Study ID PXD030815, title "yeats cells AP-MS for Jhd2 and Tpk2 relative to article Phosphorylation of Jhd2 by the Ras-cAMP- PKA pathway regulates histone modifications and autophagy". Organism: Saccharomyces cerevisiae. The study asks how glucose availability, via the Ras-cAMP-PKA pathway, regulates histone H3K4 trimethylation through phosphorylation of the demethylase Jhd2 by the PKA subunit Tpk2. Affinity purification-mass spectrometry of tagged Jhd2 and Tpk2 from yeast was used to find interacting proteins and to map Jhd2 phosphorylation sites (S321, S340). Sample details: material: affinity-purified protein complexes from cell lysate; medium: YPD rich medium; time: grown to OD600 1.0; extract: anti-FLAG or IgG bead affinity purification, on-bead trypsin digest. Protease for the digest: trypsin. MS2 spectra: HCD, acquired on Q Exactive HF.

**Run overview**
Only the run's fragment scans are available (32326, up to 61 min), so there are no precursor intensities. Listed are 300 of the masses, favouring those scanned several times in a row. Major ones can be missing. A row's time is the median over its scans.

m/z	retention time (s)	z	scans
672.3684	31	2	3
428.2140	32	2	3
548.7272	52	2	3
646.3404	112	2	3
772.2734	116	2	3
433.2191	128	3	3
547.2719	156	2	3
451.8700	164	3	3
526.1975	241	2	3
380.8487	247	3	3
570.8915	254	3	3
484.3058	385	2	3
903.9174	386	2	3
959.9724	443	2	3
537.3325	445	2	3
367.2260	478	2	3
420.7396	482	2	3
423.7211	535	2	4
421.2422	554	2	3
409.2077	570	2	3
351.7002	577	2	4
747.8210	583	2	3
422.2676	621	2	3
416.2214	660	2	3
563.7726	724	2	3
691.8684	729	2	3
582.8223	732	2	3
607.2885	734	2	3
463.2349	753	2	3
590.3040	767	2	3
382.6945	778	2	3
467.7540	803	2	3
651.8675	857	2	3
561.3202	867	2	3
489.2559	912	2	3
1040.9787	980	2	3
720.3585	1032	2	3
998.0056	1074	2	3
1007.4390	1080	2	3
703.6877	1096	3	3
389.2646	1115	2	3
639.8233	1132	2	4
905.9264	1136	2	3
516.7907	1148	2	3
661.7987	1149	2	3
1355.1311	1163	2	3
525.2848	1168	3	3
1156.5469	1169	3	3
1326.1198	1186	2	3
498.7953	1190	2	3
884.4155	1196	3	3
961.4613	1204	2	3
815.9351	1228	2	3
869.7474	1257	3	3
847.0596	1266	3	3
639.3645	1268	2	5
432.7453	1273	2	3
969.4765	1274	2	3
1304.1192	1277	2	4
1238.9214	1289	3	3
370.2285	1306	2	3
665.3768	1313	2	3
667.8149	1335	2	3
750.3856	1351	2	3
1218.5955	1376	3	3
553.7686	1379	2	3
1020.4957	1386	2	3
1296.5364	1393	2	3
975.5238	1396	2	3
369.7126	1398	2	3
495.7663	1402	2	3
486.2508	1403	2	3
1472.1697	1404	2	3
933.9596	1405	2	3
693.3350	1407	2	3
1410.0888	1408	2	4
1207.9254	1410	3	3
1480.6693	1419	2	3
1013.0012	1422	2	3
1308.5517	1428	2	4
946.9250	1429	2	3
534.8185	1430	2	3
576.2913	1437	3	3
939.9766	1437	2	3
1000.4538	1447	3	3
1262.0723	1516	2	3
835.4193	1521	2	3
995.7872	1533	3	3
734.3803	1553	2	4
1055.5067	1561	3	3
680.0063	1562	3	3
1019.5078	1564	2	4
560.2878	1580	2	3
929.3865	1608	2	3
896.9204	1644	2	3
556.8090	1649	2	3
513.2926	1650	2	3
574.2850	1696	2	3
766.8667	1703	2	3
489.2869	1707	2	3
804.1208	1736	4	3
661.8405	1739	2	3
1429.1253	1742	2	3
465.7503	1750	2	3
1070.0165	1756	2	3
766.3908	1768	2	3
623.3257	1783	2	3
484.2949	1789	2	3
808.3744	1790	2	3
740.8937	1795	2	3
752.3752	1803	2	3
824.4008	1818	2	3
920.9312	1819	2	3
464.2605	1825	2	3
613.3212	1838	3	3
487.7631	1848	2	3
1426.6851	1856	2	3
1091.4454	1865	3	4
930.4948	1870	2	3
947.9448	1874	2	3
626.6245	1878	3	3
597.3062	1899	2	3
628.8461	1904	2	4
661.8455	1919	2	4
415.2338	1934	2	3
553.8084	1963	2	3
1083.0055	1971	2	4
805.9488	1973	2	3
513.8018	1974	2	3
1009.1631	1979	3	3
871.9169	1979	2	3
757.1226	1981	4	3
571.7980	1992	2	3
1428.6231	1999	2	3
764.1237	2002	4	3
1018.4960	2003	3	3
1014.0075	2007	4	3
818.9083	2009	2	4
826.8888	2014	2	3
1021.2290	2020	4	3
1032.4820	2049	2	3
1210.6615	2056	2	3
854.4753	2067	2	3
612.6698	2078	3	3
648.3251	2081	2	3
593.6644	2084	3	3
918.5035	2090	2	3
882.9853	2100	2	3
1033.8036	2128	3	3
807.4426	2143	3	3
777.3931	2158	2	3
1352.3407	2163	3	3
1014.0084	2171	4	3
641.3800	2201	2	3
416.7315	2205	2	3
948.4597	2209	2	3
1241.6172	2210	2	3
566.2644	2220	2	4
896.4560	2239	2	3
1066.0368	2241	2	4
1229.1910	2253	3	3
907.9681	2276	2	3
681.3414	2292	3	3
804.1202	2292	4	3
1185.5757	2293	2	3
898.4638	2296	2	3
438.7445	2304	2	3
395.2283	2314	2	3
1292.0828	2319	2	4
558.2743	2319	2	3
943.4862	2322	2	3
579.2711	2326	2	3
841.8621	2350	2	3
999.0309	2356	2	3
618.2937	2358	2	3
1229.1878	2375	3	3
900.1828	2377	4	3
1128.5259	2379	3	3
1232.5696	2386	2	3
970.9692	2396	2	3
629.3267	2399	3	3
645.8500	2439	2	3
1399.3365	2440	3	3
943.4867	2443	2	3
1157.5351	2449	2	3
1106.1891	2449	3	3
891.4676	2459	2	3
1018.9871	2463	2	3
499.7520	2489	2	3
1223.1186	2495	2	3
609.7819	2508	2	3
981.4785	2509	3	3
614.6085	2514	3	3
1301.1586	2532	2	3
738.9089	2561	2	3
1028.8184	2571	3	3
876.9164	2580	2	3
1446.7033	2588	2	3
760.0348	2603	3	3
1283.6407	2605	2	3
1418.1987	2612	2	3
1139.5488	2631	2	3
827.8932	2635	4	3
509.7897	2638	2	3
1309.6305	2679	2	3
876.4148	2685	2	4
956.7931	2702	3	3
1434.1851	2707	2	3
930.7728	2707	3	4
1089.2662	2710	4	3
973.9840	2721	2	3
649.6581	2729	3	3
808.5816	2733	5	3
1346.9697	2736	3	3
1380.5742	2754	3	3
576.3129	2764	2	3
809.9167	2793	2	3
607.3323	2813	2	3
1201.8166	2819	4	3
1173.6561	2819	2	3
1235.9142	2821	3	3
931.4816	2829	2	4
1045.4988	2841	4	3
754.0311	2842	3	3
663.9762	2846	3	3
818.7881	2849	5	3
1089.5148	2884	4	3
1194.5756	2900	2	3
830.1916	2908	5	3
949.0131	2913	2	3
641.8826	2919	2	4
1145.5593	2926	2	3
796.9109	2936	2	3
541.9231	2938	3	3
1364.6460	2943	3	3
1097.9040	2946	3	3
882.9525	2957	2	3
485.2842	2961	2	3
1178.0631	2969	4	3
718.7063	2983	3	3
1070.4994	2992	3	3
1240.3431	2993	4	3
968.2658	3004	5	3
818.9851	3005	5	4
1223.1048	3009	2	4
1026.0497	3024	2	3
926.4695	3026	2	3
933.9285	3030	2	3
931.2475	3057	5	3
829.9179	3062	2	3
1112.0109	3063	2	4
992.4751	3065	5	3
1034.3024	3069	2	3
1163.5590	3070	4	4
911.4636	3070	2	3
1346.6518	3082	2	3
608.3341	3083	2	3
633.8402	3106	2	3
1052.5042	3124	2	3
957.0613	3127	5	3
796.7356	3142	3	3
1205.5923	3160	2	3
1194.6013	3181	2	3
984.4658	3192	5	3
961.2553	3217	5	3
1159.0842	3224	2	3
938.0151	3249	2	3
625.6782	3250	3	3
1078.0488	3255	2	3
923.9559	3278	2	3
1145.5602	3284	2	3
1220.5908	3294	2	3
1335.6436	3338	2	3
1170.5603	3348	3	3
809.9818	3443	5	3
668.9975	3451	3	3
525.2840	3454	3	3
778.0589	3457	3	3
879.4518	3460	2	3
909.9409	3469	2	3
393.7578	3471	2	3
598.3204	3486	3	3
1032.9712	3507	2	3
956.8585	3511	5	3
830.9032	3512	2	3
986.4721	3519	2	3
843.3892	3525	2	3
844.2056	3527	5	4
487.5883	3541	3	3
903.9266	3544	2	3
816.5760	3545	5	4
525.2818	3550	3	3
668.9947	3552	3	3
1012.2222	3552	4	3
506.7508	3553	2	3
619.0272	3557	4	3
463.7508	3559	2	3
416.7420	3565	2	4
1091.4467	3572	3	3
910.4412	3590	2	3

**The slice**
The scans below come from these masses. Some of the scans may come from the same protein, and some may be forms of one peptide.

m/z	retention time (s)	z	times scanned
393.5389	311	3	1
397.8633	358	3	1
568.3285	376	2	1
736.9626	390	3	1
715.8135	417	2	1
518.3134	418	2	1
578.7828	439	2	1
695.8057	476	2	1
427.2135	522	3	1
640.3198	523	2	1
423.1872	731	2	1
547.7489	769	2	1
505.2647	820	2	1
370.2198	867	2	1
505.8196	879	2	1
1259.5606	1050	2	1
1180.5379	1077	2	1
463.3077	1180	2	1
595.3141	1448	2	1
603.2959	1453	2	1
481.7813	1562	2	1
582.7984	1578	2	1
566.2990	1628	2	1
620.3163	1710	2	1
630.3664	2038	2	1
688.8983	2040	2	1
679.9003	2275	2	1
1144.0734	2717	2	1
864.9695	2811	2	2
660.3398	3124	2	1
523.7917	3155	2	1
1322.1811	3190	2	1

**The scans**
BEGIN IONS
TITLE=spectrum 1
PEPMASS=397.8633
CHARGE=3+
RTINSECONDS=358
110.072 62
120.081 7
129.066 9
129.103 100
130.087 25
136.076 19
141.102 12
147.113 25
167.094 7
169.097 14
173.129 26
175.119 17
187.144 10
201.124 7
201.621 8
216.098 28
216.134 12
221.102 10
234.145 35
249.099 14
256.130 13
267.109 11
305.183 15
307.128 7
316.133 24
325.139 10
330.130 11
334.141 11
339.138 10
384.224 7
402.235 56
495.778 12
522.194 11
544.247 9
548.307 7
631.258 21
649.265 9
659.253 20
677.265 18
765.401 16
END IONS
Peak labels: imm. H (110.072) | y1-H2O (129.103) | y1-NH3 (130.087) | internal-PA-CO (141.102) | y1 (147.113) | internal-PA (169.097) | y4++ (201.621) | y2-H2O (216.134) | y2 (234.145) | b2-H2O (249.099) | internal-PAS (256.130) | b2 (267.109) | y3 (305.183) | b6-H2O++ (330.130) | b6++ (339.138) | y4-H2O (384.224) | y4 (402.235) | b5-H2O (522.194) | b6-H2O (659.253) | b6 (677.265)
Top candidate: EHTDGHIPASK (prob. 99%)

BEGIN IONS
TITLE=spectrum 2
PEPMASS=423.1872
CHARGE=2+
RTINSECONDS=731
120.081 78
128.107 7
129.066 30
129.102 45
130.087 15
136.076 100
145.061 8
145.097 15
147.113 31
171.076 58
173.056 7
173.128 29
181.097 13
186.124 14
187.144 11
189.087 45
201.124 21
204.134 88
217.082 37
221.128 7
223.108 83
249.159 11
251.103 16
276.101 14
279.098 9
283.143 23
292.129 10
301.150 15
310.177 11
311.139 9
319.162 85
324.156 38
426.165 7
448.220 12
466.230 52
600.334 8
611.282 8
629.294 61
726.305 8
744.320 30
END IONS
Peak labels: imm. F (120.081) | y1-H2O (129.102) | y1-NH3 (130.087) | imm. Y (136.076) | internal-DG-CO (145.061) | y1 (147.113) | internal-DG (173.056) | y2-H2O (186.124) | a2 (189.087) | y2 (204.134) | b2 (217.082) | internal-SY-CO (223.108) | internal-SY (251.103) | internal-YF-CO (283.143) | y3-H2O (301.150) | internal-YF (311.139) | y3 (319.162) | internal-YFD (426.165) | y4-H2O (448.220) | y4 (466.230) | y5-H2O (611.282) | y5 (629.294)
Top candidate: ESYFDGK (prob. 99%)

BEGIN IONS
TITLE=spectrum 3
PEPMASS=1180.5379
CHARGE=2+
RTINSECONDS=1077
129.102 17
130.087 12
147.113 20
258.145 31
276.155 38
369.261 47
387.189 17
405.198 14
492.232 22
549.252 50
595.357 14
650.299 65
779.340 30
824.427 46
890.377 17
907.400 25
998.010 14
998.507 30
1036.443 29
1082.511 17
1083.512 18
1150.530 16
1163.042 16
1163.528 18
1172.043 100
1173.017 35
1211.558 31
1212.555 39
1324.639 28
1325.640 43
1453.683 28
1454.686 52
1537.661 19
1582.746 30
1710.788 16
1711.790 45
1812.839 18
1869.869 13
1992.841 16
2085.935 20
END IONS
Peak labels: y1-H2O (129.102) | y1-NH3 (130.087) | y1 (147.113) | y2-H2O (258.145) | y2 (276.155) | b3 (369.261) | y3-H2O (387.189) | y3 (405.198) | y4 (492.232) | y5 (549.252) | b5 (595.357) | y6 (650.299) | y7 (779.340) | b7 (824.427) | y8-NH3 (890.377) | y8 (907.400) | y9 (1036.443) | b9 (1082.511) | b9 isotope (1083.512) | b10 (1211.558) | b10 isotope (1212.555) | b11 (1324.639) | b11 isotope (1325.640) | b12 (1453.683) | b14 (1710.788)
Top candidate: VIRPENDEEEIEQETGSEEK (prob. 99%)

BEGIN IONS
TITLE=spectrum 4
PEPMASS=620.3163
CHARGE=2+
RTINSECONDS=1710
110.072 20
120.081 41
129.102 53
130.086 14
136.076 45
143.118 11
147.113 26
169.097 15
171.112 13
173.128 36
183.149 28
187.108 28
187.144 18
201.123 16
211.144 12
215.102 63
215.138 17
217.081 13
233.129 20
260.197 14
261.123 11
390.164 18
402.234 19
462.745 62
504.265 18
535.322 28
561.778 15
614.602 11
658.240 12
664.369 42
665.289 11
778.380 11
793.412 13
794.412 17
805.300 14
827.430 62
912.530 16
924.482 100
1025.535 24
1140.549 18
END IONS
Peak labels: imm. F (120.081) | y1-H2O (129.102) | y1-NH3 (130.086) | imm. Y (136.076) | y1 (147.113) | a2 (187.108) | b2 (215.102) | internal-DT (217.081) | internal-PY-CO (233.129) | y2 (260.197) | internal-PY (261.123) | internal-PYE (390.164) | y7++ (462.745) | y8-H2O++ (504.265) | y4 (535.322) | y9-H2O++ (561.778) | y5 (664.369) | internal-PYEFQ (665.289) | internal-PYEFQL (778.380) | y6 (827.430) | y7 (924.482) | y8 (1025.535) | y9 (1140.549)
Top candidate: VDTPYEFQLK (prob. 99%)

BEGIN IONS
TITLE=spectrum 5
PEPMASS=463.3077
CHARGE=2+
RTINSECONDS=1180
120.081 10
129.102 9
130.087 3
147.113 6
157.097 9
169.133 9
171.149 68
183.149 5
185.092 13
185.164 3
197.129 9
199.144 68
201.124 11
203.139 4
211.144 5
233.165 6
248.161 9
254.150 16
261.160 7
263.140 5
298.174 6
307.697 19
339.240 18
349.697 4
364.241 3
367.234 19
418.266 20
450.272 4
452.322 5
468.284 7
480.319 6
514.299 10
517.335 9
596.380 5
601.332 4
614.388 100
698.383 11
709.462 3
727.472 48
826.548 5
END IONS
Peak labels: y1-H2O (129.102) | y1-NH3 (130.087) | y1 (147.113) | internal-VG (157.097) | internal-PV-CO (169.133) | a2 (171.149) | internal-IP-CO (183.149) | internal-PV (197.129) | b2 (199.144) | y4-NH3++ (201.124) | internal-IP (211.144) | y2 (248.161) | internal-PVG (254.150) | y6++ (307.697) | y7++ (364.241) | internal-IPVG (367.234) | y4 (418.266) | internal-PVGIT (468.284) | y5 (517.335) | y6-H2O (596.380) | y6 (614.388) | y7-H2O (709.462) | y7 (727.472) | y8 (826.548)
Top candidate: VVIPVGITK (prob. 99%)

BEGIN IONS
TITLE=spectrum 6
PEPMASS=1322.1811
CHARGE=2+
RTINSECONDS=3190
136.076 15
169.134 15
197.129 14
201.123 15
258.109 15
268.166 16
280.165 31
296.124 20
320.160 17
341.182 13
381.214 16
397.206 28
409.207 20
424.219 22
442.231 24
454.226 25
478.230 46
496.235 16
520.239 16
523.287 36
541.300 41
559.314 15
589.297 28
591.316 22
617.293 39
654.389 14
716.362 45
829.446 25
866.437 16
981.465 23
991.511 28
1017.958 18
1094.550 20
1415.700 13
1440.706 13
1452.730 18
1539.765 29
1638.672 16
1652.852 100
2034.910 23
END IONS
Peak labels: imm. Y (136.076) | b2 (201.123) | internal-AEG (258.109) | internal-PVA (268.166) | internal-GYV (320.160) | b4-H2O (341.182) | internal-PVAE (397.206) | b5-H2O (442.231) | b6-H2O (541.300) | b6 (559.314) | internal-PVAEGY (617.293) | b7-H2O (654.389) | b18-H2O++ (866.437) | y10 (991.511) | b15 (1440.706) | b16 (1539.765) | b17 (1652.852)
Top candidate: SLTGTVIDSGDGVTHVIPVAEGYVIGS (prob. 60%) or anything else (prob. 40%)

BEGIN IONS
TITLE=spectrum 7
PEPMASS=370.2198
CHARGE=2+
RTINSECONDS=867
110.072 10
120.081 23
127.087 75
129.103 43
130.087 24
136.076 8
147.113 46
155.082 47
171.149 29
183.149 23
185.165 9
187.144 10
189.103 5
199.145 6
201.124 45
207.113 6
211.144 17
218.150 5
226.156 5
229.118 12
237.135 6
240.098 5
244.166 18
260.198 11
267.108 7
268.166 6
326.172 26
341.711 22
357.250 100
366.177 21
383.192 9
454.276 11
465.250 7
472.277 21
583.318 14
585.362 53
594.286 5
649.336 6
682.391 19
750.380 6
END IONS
Peak labels: a2 (127.087) | y1-H2O (129.103) | y1-NH3 (130.087) | y1 (147.113) | b2 (155.082) | internal-PL-CO (183.149) | internal-LD-CO (201.124) | internal-PL (211.144) | internal-LD (229.118) | y2 (260.198) | b3 (268.166) | internal-PLD (326.172) | y6++ (341.711) | y3 (357.250) | b4 (383.192) | y4 (472.277) | y5 (585.362)
Top candidate: GPLDPLK (prob. 99%)

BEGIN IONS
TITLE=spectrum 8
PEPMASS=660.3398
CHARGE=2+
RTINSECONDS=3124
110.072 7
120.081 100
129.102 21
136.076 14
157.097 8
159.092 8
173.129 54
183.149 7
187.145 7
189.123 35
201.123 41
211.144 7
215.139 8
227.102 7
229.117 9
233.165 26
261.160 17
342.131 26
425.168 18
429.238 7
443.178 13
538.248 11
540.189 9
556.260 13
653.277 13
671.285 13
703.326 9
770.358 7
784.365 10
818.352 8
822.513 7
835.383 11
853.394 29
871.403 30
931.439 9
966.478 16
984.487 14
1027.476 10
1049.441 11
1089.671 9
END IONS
Peak labels: imm. F (120.081) | a2 (173.129) | internal-TI-CO (187.145) | y2 (189.123) | b2 (201.123) | internal-TI (215.139) | internal-PE (227.102) | internal-ID (229.117) | internal-IF-CO (233.165) | internal-IF (261.160) | internal-DPE (342.131) | b4 (429.238) | internal-PEDT (443.178) | internal-PEDTI (556.260) | internal-PEDTIF (703.326) | b7 (770.358) | b8-H2O (853.394) | b8 (871.403) | b9-H2O (966.478) | b9 (984.487)
Top candidate: TVIDPEDTIFIG (prob. 99%)

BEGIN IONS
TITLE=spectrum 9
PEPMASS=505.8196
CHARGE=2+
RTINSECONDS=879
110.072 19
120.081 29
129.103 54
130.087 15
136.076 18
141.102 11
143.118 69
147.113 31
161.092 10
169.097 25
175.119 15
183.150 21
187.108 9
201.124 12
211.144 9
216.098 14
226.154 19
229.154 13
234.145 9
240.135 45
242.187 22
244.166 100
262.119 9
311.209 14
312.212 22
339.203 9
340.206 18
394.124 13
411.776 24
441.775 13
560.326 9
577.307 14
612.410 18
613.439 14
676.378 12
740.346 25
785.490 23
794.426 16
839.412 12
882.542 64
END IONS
Peak labels: y1 (175.119) | b2 (226.154) | y8++ (441.775) | y5 (613.439) | y7 (785.490) | y8 (882.542)
Top candidate: KPGDILVIR (prob. 98%)

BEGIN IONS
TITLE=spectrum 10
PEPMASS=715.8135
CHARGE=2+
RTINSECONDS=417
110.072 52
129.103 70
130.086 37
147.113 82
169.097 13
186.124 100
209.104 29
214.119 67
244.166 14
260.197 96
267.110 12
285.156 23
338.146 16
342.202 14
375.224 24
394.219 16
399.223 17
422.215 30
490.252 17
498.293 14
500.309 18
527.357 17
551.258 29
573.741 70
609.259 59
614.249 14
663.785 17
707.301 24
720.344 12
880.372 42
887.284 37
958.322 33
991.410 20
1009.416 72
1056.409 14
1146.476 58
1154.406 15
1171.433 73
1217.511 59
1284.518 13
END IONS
Peak labels: imm. H (110.072) | y1-H2O (129.103) | y1-NH3 (130.086) | y1 (147.113) | a2 (186.124) | internal-AH (209.104) | b2 (214.119) | y2 (260.197) | internal-HE (267.110) | b3 (285.156) | internal-AHE (338.146) | y3 (375.224) | a4 (394.219) | b4 (422.215) | y4 (490.252) | b5 (551.258) | y9++ (573.741) | y10++ (609.259) | parent-NH3++ (707.301) | y6 (720.344) | y7 (880.372) | y8-H2O (991.410) | y8 (1009.416) | b9 (1056.409) | y9 (1146.476) | b10-NH3 (1154.406) | b10 (1171.433) | y10 (1217.511) | b11 (1284.518)
Top candidate: NVAHEC(+57.02)TEDDLK (prob. 99%)

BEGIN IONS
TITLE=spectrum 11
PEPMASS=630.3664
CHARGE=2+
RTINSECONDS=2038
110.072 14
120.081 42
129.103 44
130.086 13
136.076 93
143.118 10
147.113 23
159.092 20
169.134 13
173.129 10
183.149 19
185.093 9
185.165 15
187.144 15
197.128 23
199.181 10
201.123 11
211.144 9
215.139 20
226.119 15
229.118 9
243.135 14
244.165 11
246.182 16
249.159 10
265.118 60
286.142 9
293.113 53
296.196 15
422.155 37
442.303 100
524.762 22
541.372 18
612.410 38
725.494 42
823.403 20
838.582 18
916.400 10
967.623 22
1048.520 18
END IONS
Peak labels: y1-H2O (129.103) | y1-NH3 (130.086) | imm. Y (136.076) | y1 (147.113) | internal-VP-CO (169.134) | internal-VP (197.128) | internal-EL-CO (215.139) | internal-EL (243.135) | y2 (246.182) | a2 (265.118) | b2 (293.113) | internal-VPV (296.196) | b3 (422.155) | y4 (442.303) | y5 (541.372) | y6 (612.410) | y7 (725.494) | y8 (838.582) | y9 (967.623)
Top candidate: YEELLAVPVVK (prob. 99%)

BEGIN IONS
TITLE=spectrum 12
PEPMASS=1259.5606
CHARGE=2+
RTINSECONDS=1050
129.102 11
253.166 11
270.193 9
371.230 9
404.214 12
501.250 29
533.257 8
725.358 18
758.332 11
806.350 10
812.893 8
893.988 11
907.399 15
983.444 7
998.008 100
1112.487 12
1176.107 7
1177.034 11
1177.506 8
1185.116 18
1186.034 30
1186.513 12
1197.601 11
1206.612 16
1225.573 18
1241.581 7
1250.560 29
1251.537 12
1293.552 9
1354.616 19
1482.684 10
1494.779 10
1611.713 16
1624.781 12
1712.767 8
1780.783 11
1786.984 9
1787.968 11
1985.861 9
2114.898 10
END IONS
Peak labels: b2-NH3 (253.166) | b2 (270.193) | y3 (404.214) | y4 (533.257) | b6 (725.358) | y7 (806.350) | y8 (907.399) | b8 (983.444) | b9 (1112.487) | b20-H2O++ (1177.034) | b20++ (1186.034) | b10 (1225.573) | parent-H2O++ (1250.560) | y11 (1293.552) | b11 (1354.616) | b12 (1482.684) | b13 (1611.713) | b14 (1712.767) | b17 (1985.861) | b18 (2114.898)
Top candidate: IRPENDEEEIEQETGSEEKQE (prob. 99%)

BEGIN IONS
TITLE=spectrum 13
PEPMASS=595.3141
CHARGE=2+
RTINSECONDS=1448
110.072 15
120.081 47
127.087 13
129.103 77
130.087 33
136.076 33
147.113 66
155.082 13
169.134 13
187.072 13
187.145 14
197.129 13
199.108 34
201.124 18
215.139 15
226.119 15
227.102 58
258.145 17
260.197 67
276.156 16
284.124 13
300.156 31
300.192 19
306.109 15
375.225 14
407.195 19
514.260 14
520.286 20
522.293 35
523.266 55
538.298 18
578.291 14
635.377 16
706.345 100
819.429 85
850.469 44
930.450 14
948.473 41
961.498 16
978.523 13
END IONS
Peak labels: imm. F (120.081) | y1-H2O (129.103) | y1-NH3 (130.087) | y1 (147.113) | y2 (260.197) | y3 (375.225) | y4 (522.293) | y9++ (538.298) | y5 (635.377) | y7 (850.469) | y8-NH3 (961.498) | y8 (978.523)
Top candidate: NPQNTIFDIK (prob. 99%)

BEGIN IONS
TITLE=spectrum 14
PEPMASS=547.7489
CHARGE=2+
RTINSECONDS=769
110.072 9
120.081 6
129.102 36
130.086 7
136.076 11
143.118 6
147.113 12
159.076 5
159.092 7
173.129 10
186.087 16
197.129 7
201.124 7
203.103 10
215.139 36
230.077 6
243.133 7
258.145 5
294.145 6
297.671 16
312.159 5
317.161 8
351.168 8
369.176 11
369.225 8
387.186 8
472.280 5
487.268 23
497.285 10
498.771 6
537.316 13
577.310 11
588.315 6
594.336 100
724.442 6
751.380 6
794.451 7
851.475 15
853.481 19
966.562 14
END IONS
Peak labels: y1-H2O (129.102) | y1-NH3 (130.086) | imm. Y (136.076) | y1 (147.113) | imm. W (159.092) | b2 (230.077) | y4 (487.268) | y5 (588.315) | y6 (751.380)
Top candidate: NDNYTPGWK (prob. 90%)

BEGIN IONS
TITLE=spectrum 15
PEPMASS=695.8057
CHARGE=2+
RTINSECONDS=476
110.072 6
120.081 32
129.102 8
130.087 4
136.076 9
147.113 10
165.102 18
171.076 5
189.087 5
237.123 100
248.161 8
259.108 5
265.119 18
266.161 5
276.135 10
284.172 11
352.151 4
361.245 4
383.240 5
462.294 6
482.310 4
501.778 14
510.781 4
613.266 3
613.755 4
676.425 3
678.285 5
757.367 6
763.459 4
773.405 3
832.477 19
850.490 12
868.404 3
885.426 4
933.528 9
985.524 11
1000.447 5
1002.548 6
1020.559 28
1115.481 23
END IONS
Peak labels: imm. H (110.072) | imm. F (120.081) | y1-H2O (129.102) | y1-NH3 (130.087) | y1 (147.113) | b2-NH3 (259.108) | y2-H2O (266.161) | b2 (276.135) | y2 (284.172) | y3 (383.240) | y4 (482.310) | y10-H2O++ (613.266) | b10-H2O++ (613.755) | y6 (757.367) | y7-NH3 (868.404) | y7 (885.426) | y8 (1000.447) | y9 (1115.481)
Top candidate: FQDDQC(+57.02)DVVHK (prob. 99%)

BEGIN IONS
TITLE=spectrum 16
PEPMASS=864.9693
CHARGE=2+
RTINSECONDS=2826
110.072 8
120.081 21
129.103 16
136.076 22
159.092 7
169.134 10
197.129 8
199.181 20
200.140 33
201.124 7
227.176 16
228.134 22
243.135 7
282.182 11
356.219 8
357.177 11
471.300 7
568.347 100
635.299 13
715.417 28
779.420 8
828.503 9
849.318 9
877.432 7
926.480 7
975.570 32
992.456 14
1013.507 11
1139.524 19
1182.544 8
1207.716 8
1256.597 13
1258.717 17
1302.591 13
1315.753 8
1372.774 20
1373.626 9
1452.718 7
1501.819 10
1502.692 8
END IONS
Peak labels: imm. F (120.081) | y1-H2O (129.103) | a2 (200.140) | b2 (228.134) | internal-LE (243.135) | b3 (357.177) | y4 (471.300) | y5 (568.347) | y6 (715.417) | y7 (828.503) | y8 (975.570) | y11 (1258.717) | y12 (1315.753) | y13 (1372.774) | b14-NH3 (1452.718) | y14 (1501.819)
Top candidate: NLEGGPSVFIFPPNIK (prob. 99%)

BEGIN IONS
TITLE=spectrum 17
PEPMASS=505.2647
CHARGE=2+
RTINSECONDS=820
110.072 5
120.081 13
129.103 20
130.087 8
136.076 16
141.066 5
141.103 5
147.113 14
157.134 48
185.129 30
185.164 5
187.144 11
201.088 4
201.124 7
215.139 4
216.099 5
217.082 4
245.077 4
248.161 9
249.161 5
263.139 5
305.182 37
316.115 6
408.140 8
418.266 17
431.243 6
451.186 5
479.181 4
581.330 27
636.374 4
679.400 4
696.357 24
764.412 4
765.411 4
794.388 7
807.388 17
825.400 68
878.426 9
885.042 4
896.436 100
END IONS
Peak labels: y1-H2O (129.103) | y1-NH3 (130.087) | imm. Y (136.076) | y1 (147.113) | a2 (157.134) | b2 (185.129) | internal-AE (201.088) | y4-NH3++ (201.124) | internal-ED-CO (217.082) | internal-ED (245.077) | y2 (248.161) | y3 (305.182) | internal-AED (316.115) | internal-EDY (408.140) | y4 (418.266) | internal-AEDY (479.181) | y5 (581.330) | y6 (696.357) | y7-H2O (807.388) | y7 (825.400) | y8-H2O (878.426) | y8 (896.436)
Top candidate: IAEDYLGTK (prob. 99%)

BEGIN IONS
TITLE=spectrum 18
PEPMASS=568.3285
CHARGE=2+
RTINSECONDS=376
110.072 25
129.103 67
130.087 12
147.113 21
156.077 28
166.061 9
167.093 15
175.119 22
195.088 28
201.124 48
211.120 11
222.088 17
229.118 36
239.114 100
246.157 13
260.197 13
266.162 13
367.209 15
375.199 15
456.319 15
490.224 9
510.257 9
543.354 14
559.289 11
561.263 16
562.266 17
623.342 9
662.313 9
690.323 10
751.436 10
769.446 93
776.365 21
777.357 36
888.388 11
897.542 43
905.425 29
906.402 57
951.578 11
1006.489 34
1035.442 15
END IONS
Peak labels: imm. H (110.072) | y1-H2O (129.103) | y1-NH3 (130.087) | y1 (147.113) | a2 (211.120) | b2 (239.114) | y2 (260.197) | b3 (367.209) | y4 (456.319) | internal-PESPV (510.257) | y5 (543.354) | internal-PESPVL (623.342) | y7-H2O (751.436) | y7 (769.446) | y8 (897.542)
Top candidate: THKPESPVLK (prob. 99%)

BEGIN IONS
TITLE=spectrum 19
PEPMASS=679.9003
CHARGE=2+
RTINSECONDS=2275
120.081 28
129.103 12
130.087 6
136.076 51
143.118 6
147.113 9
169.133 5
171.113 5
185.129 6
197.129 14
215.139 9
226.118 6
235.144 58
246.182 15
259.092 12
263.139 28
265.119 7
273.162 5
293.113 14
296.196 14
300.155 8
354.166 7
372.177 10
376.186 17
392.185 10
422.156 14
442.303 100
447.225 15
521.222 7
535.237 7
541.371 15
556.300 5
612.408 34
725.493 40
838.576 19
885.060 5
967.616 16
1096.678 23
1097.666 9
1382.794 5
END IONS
Against scan 11, the neutral mass is about 99.07 Da heavier. Shared peaks include that scan's y1, y2, y4, y5, y6, y7, y8 and y9. Shifted by that mass: that scan's b2 to 392.185 (b3 here), b3 to 521.222 (b4 here).
Peak labels: y1-H2O (129.103) | y1-NH3 (130.087) | imm. Y (136.076) | internal-AV-CO (143.118) | y1 (147.113) | internal-VP-CO (169.133) | internal-AV (171.113) | internal-LA (185.129) | internal-VP (197.129) | a2 (235.144) | y2 (246.182) | internal-EE (259.092) | b2 (263.139) | internal-YE-CO (265.119) | internal-YE (293.113) | internal-VPV (296.196) | internal-EEL-H2O (354.166) | internal-EEL (372.177) | b3 (392.185) | internal-YEE (422.156) | y4 (442.303) | b4 (521.222) | internal-YEEL (535.237) | y5 (541.371) | y6 (612.408) | y7 (725.493) | y8 (838.576) | y9 (967.616)
Top candidate: VYEELLAVPVVK (prob. 99%)

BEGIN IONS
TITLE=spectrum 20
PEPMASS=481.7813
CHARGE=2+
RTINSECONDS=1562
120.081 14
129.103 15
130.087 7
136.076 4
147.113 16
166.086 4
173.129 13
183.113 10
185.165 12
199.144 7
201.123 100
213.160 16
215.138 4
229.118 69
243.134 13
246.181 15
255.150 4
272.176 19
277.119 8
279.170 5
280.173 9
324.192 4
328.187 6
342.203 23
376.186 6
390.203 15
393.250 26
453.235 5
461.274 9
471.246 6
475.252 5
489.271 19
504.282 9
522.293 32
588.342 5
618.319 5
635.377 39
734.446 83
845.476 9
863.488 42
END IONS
Peak labels: imm. F (120.081) | y1-H2O (129.103) | y1-NH3 (130.087) | y1 (147.113) | internal-VI-CO (185.165) | a2 (201.123) | internal-VI (213.160) | internal-IE-CO (215.138) | b2 (229.118) | internal-IE (243.134) | y2 (246.181) | internal-EF (277.119) | internal-EVI-H2O (324.192) | b3 (328.187) | internal-EVI (342.203) | internal-EFV (376.186) | internal-IEF (390.203) | y3 (393.250) | internal-EVIE (471.246) | internal-VIEF (489.271) | y4-H2O (504.282) | y4 (522.293) | y5 (635.377) | y6 (734.446) | y7-H2O (845.476) | y7 (863.488)
Top candidate: VEVIEFVK (prob. 99%)

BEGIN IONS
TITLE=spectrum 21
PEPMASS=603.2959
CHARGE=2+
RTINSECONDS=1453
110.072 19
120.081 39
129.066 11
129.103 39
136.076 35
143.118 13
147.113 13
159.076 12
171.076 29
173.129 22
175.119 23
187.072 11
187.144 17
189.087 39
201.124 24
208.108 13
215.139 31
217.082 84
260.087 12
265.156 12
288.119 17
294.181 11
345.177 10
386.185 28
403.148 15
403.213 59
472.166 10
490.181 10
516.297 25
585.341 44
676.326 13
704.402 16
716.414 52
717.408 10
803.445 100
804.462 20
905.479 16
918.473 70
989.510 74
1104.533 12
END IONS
Peak labels: internal-DA-CO (159.076) | internal-SI-CO (173.129) | y1 (175.119) | internal-DA (187.072) | a2 (189.087) | internal-SI (201.124) | b2 (217.082) | b3 (288.119) | y3-NH3 (386.185) | b4 (403.148) | y3 (403.213) | b5-H2O (472.166) | b5 (490.181) | y4 (516.297) | y6 (716.414) | y7 (803.445) | y8 (918.473) | y9 (989.510) | y10 (1104.533)
Top candidate: TDADSISLPMR (prob. 99%)

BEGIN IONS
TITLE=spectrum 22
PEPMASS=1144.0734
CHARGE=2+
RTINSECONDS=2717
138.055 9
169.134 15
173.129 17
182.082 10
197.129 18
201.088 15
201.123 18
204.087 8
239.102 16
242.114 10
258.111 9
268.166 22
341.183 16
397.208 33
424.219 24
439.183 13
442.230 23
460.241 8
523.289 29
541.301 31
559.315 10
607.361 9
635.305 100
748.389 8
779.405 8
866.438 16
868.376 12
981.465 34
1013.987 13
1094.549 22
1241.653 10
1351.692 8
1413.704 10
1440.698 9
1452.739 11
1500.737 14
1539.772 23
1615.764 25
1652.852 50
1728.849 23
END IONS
Peak labels: internal-PV-CO (169.134) | a2 (173.129) | y1 (182.082) | internal-PV (197.129) | internal-AE (201.088) | b2 (201.123) | y2 (239.102) | internal-AEG (258.111) | internal-PVA (268.166) | b4-H2O (341.183) | internal-PVAE (397.208) | y4 (439.183) | b5-H2O (442.230) | b5 (460.241) | b6-H2O (541.301) | b6 (559.315) | y6 (635.305) | y7 (748.389) | y12 (1241.653) | y14 (1413.704) | b15 (1440.698) | y15 (1500.737) | b16 (1539.772) | y16 (1615.764) | b17 (1652.852) | y17 (1728.849)
Top candidate: SLTGTVIDSGDGVTHVIPVAEGY (prob. 99%)

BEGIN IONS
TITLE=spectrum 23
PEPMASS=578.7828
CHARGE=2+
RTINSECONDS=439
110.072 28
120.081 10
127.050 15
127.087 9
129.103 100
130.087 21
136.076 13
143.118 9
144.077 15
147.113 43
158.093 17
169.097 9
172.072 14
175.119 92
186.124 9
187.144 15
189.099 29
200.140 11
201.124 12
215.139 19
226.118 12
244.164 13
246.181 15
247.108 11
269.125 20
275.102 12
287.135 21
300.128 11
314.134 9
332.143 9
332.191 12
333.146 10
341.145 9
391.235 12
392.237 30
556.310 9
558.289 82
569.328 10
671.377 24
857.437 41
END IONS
Peak labels: y1-H2O (129.103) | y1-NH3 (130.087) | a1 (144.077) | y1 (147.113) | b1 (172.072) | y2-H2O (200.140) | y2-NH3 (201.124) | b2 (300.128) | y3 (332.191) | internal-PEN (341.145) | y5 (558.289) | y6 (671.377) | y8 (857.437)
Top candidate: (+57.02)-NQGELPENAK (prob. 90%)

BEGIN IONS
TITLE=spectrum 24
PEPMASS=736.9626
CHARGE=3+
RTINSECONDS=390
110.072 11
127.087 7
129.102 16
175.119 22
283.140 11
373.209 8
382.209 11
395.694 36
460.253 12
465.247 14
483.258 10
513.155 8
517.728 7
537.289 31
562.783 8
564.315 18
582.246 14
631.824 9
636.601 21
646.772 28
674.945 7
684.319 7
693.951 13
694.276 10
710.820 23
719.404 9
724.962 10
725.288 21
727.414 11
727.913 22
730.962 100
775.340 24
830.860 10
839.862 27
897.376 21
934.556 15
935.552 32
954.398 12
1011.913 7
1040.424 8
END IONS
Peak labels: y1 (175.119) | y6++ (395.694) | b5-H2O (513.155) | y8++ (517.728) | y9++ (582.246) | y15+++ (636.601) | y10++ (646.772) | y16+++ (674.945) | y17+++ (693.951) | y11++ (710.820) | parent-H2O+++ (730.962) | y12++ (775.340) | y13-H2O++ (830.860) | y13++ (839.862) | y14++ (897.376) | y15++ (954.398) | y16++ (1011.913) | y17++ (1040.424)
Top candidate: EGDNDEEKEEEDSEENRR (prob. 99%)

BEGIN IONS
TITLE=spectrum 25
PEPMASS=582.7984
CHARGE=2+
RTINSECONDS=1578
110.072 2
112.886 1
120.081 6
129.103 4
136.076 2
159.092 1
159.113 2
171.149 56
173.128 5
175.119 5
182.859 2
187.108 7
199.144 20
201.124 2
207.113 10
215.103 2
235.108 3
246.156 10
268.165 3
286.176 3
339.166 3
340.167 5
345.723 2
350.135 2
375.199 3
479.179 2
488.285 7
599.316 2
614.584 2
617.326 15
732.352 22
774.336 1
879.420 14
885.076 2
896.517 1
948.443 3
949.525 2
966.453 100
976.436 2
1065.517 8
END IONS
Peak labels: imm. F (120.081) | internal-VS-CO (159.113) | a2 (171.149) | y1 (175.119) | internal-VS (187.108) | b2 (199.144) | internal-SF-CO (207.113) | internal-SF (235.108) | y2 (246.156) | b3-H2O (268.165) | b3 (286.176) | internal-SFD (350.135) | y3 (375.199) | internal-SFDE (479.179) | y4 (488.285) | y5-H2O (599.316) | y5 (617.326) | y6 (732.352) | y7 (879.420) | y8-H2O (948.443) | y8 (966.453) | y9 (1065.517)
Top candidate: VVSFDELEAR (prob. 99%)

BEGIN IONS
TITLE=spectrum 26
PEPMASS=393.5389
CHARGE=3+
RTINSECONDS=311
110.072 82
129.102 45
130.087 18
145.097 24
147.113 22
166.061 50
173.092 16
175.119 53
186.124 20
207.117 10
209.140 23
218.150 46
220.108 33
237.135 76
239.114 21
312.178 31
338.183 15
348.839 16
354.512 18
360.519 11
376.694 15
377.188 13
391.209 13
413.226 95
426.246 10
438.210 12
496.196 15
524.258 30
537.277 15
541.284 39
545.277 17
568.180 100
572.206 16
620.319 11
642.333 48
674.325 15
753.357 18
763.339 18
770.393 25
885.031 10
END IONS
Peak labels: imm. H (110.072) | internal-TA-CO (145.097) | internal-TA (173.092) | y1 (175.119) | y3++ (207.117) | a2 (209.140) | b2 (237.135) | internal-HT (239.114) | y2 (312.178) | b3 (338.183) | y9+++ (360.519) | y6-H2O++ (376.694) | y6-NH3++ (377.188) | b4-H2O (391.209) | y3 (413.226) | internal-HTAQ (438.210) | y4-NH3 (524.258) | b5 (537.277) | y4 (541.284) | b6-H2O (620.319) | y5 (642.333) | y6-NH3 (753.357) | y6 (770.393)
Top candidate: VHTAQTQTHR (prob. 99%)

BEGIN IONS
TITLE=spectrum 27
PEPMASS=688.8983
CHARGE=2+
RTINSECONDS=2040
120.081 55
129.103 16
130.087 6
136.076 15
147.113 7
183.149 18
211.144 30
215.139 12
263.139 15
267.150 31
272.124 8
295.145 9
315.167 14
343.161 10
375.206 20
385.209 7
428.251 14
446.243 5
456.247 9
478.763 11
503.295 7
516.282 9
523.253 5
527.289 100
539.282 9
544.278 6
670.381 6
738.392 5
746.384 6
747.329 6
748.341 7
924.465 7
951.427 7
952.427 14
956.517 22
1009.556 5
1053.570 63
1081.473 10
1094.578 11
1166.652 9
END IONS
Peak labels: a2 (183.149) | b2 (211.144) | internal-TL (215.139) | y8++ (478.763) | y4 (503.295) | y9++ (527.289) | y6 (746.384) | y8 (956.517) | y9 (1053.570) | y10 (1166.652)
Top candidate: LPIPPLQDTLNR (prob. 90%)

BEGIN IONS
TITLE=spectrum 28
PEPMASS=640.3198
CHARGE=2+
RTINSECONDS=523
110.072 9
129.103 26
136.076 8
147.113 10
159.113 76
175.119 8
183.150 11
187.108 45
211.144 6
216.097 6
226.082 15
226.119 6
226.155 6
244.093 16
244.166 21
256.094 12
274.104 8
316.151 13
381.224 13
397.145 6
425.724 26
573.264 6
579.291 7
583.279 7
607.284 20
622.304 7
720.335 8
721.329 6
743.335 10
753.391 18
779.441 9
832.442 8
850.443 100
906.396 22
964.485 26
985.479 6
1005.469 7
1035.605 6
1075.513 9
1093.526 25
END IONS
Peak labels: imm. H (110.072) | y1-H2O (129.103) | y1 (147.113) | a2 (159.113) | internal-PL-CO (183.150) | b2 (187.108) | internal-PL (211.144) | internal-EN-CO (216.097) | internal-EN-H2O (226.082) | y2-H2O (226.155) | internal-EN (244.093) | y2 (244.166) | b3 (316.151) | y3 (381.224) | internal-GSDH (397.145) | y8++ (425.724) | y5 (583.279) | internal-PLGSDH (607.284) | y7 (753.391) | y8 (850.443) | y9 (964.485) | y10-H2O (1075.513) | y10 (1093.526)
Top candidate: SVENPLGSDHPK (prob. 99%)

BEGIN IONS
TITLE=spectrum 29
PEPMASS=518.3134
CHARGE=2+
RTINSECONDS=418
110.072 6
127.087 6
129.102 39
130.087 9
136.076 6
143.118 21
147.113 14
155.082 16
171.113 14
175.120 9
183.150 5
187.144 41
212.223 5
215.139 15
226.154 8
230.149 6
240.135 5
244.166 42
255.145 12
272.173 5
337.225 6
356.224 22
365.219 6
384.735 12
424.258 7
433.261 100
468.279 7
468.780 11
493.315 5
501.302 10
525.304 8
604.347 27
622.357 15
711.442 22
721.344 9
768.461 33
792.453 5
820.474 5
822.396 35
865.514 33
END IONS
Peak labels: internal-PG-CO (127.087) | y1-H2O (129.102) | y1-NH3 (130.087) | a2 (143.118) | y1 (147.113) | internal-PG (155.082) | b2 (171.113) | y2-H2O (226.154) | y2 (244.166) | y6++ (356.224) | internal-PGPI (365.219) | y7++ (384.735) | y8-H2O++ (424.258) | y8++ (433.261) | internal-PIKE (468.279) | y9++ (468.780) | internal-PGPIK (493.315) | y4 (501.302) | internal-PGPIKE (622.357) | y6 (711.442) | y7 (768.461) | y8 (865.514)
Top candidate: VAPGPIKEPK (prob. 99%)

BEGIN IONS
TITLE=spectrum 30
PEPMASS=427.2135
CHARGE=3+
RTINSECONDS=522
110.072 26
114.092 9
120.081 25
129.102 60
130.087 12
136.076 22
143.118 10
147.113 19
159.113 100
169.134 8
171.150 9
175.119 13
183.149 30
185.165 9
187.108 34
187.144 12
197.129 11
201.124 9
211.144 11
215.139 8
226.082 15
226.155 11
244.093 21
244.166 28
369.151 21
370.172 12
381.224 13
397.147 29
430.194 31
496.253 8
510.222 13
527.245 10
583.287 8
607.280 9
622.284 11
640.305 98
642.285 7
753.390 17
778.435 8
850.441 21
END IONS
Same neutral mass as scan 28, in a different charge state and at about the same time. Recurring here: that scan's b2, y1, y2, y3, y5, y7 and y8.
Peak labels: imm. H (110.072) | y1-H2O (129.102) | y1-NH3 (130.087) | y1 (147.113) | a2 (159.113) | internal-PL-CO (183.149) | b2 (187.108) | internal-PL (211.144) | internal-EN-H2O (226.082) | y2-H2O (226.155) | internal-EN (244.093) | y2 (244.166) | y3 (381.224) | internal-GSDH (397.147) | b4 (430.194) | y4 (496.253) | b5-NH3 (510.222) | b5 (527.245) | y5 (583.287) | internal-PLGSDH (607.280) | y6 (640.305) | y7 (753.390) | y8 (850.441)
Top candidate: SVENPLGSDHPK (prob. 99%)

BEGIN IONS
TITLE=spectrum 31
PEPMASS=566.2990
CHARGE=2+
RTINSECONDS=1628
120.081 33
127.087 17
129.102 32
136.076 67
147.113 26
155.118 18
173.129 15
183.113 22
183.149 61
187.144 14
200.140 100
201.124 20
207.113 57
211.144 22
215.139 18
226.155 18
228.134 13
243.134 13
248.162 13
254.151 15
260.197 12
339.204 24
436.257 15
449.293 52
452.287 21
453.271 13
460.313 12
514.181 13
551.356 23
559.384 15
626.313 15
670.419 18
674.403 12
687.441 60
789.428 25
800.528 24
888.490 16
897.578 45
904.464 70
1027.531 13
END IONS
Peak labels: y1-H2O (129.102) | y1 (147.113) | a2 (200.140) | b2 (228.134) | y2 (260.197) | y4 (460.313) | y6 (674.403) | y7 (789.428) | y8 (904.464)
Top candidate: NIDDVDSIIK (prob. 99%)

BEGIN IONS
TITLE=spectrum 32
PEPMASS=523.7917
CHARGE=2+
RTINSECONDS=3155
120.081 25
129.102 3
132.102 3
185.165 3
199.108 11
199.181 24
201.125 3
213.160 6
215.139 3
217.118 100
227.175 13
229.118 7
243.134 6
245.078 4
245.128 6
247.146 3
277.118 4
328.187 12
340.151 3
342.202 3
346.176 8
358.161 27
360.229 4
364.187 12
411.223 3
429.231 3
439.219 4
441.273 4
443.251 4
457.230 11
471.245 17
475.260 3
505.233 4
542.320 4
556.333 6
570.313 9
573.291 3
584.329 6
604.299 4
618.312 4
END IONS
Peak labels: imm. F (120.081) | internal-LV-CO (185.165) | y2-H2O (199.108) | a2 (199.181) | internal-DL-CO (201.125) | internal-LV (213.160) | internal-LE-CO (215.139) | y2 (217.118) | b2 (227.175) | internal-DL (229.118) | internal-LE (243.134) | internal-ED (245.078) | internal-FP (245.128) | internal-VF (247.146) | internal-DLV (328.187) | internal-LED-H2O (340.151) | y3-H2O (346.176) | internal-LED (358.161) | internal-LVF (360.229) | y3 (364.187) | a4 (443.251) | internal-EDLV (457.230) | b4 (471.245) | a5 (556.333) | b5 (584.329)
Top candidate: ILEDLVFPT (prob. 99%)

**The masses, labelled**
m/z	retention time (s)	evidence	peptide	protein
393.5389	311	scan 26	VHTAQTQTHR	-
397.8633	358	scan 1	EHTDGHIPASK	SBP1
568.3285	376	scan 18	THKPESPVLK	CHS5
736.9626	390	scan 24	EGDNDEEKEEEDSEENRR	BBC1
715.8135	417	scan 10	NVAHEC(+57.02)TEDDLK	SBP1
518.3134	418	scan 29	VAPGPIKEPK	GVP36
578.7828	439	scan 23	(+57.02)-NQGELPENAK	TIF11
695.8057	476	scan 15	FQDDQC(+57.02)DVVHK	TIF11
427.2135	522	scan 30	SVENPLGSDHPK	YHR020W
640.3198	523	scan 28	SVENPLGSDHPK	YHR020W
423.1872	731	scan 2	ESYFDGK	KAR2
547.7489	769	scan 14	NDNYTPGWK	YHR020W
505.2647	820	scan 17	IAEDYLGTK	KAR2
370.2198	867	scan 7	GPLDPLK	CHS5
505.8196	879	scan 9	KPGDILVIR	BBC1
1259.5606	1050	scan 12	IRPENDEEEIEQETGSEEKQE	SBP1
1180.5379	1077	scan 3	VIRPENDEEEIEQETGSEEK	SBP1
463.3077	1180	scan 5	VVIPVGITK	YHR020W
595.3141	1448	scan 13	NPQNTIFDIK	KAR2
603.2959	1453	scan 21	TDADSISLPMR	SBP1
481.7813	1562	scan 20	VEVIEFVK	LYS20 (or a close relative)
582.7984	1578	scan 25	VVSFDELEAR	YHR020W
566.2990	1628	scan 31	NIDDVDSIIK	LYS20 (or a close relative)
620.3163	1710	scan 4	VDTPYEFQLK	CHS5
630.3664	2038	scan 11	YEELLAVPVVK	YHR020W
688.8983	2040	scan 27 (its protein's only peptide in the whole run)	LPIPPLQDTLNR	YAT1 (rests on one peptide)
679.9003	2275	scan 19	VYEELLAVPVVK	YHR020W
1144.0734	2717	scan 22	SLTGTVIDSGDGVTHVIPVAEGY	ARP3
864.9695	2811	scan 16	NLEGGPSVFIFPPNIK	-
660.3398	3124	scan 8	TVIDPEDTIFIG	SBP1
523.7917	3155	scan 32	ILEDLVFPT	RPS7A
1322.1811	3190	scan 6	SLTGTVIDSGDGVTHVIPVAEGYVIGS (uncertain)	ARP3, if the peptide is right

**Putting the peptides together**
- Scans 1, 3, 8, 10, 12 and 21: 6 peptides of Single-stranded nucleic acid-binding protein (SBP1, P10080). These scans cover residues 31-54, 73-83, 208-218 and 273-294 of its 294 residues.
- Scans 2, 13 and 17: 3 peptides of Endoplasmic reticulum chaperone BiP (KAR2, P16474). These scans cover residues 108-117, 176-184 and 396-402 of its 682 residues.
- Scans 4, 7 and 18: 3 peptides of Chitin biosynthesis protein CHS5 (CHS5, Q12114). These scans cover residues 76-85, 139-148 and 179-185 of its 671 residues.
- Scans 5, 11, 14, 19, 25, 28 and 30: 6 peptides of Putative proline--tRNA ligase YHR020W (YHR020W, P38708). These scans cover residues 367-378, 426-437, 477-485, 518-526 and 563-572 of its 688 residues.
- Scans 9 and 24: 2 peptides of Myosin tail region-interacting protein MTI1 (BBC1, P47068). These scans cover residues 398-415 and 1071-1079 of its 1157 residues.
- Scans 15 and 23: 2 peptides of Eukaryotic translation initiation factor 1A (TIF11, P38912). These scans cover residues 84-94 and 105-114 of its 153 residues.
- Scans 20 and 31: 2 peptides of Homocitrate synthase, cytosolic isozyme (LYS20, P48570). These scans cover residues 137-144 and 379-388 of its 428 residues. Each could also come from a close relative.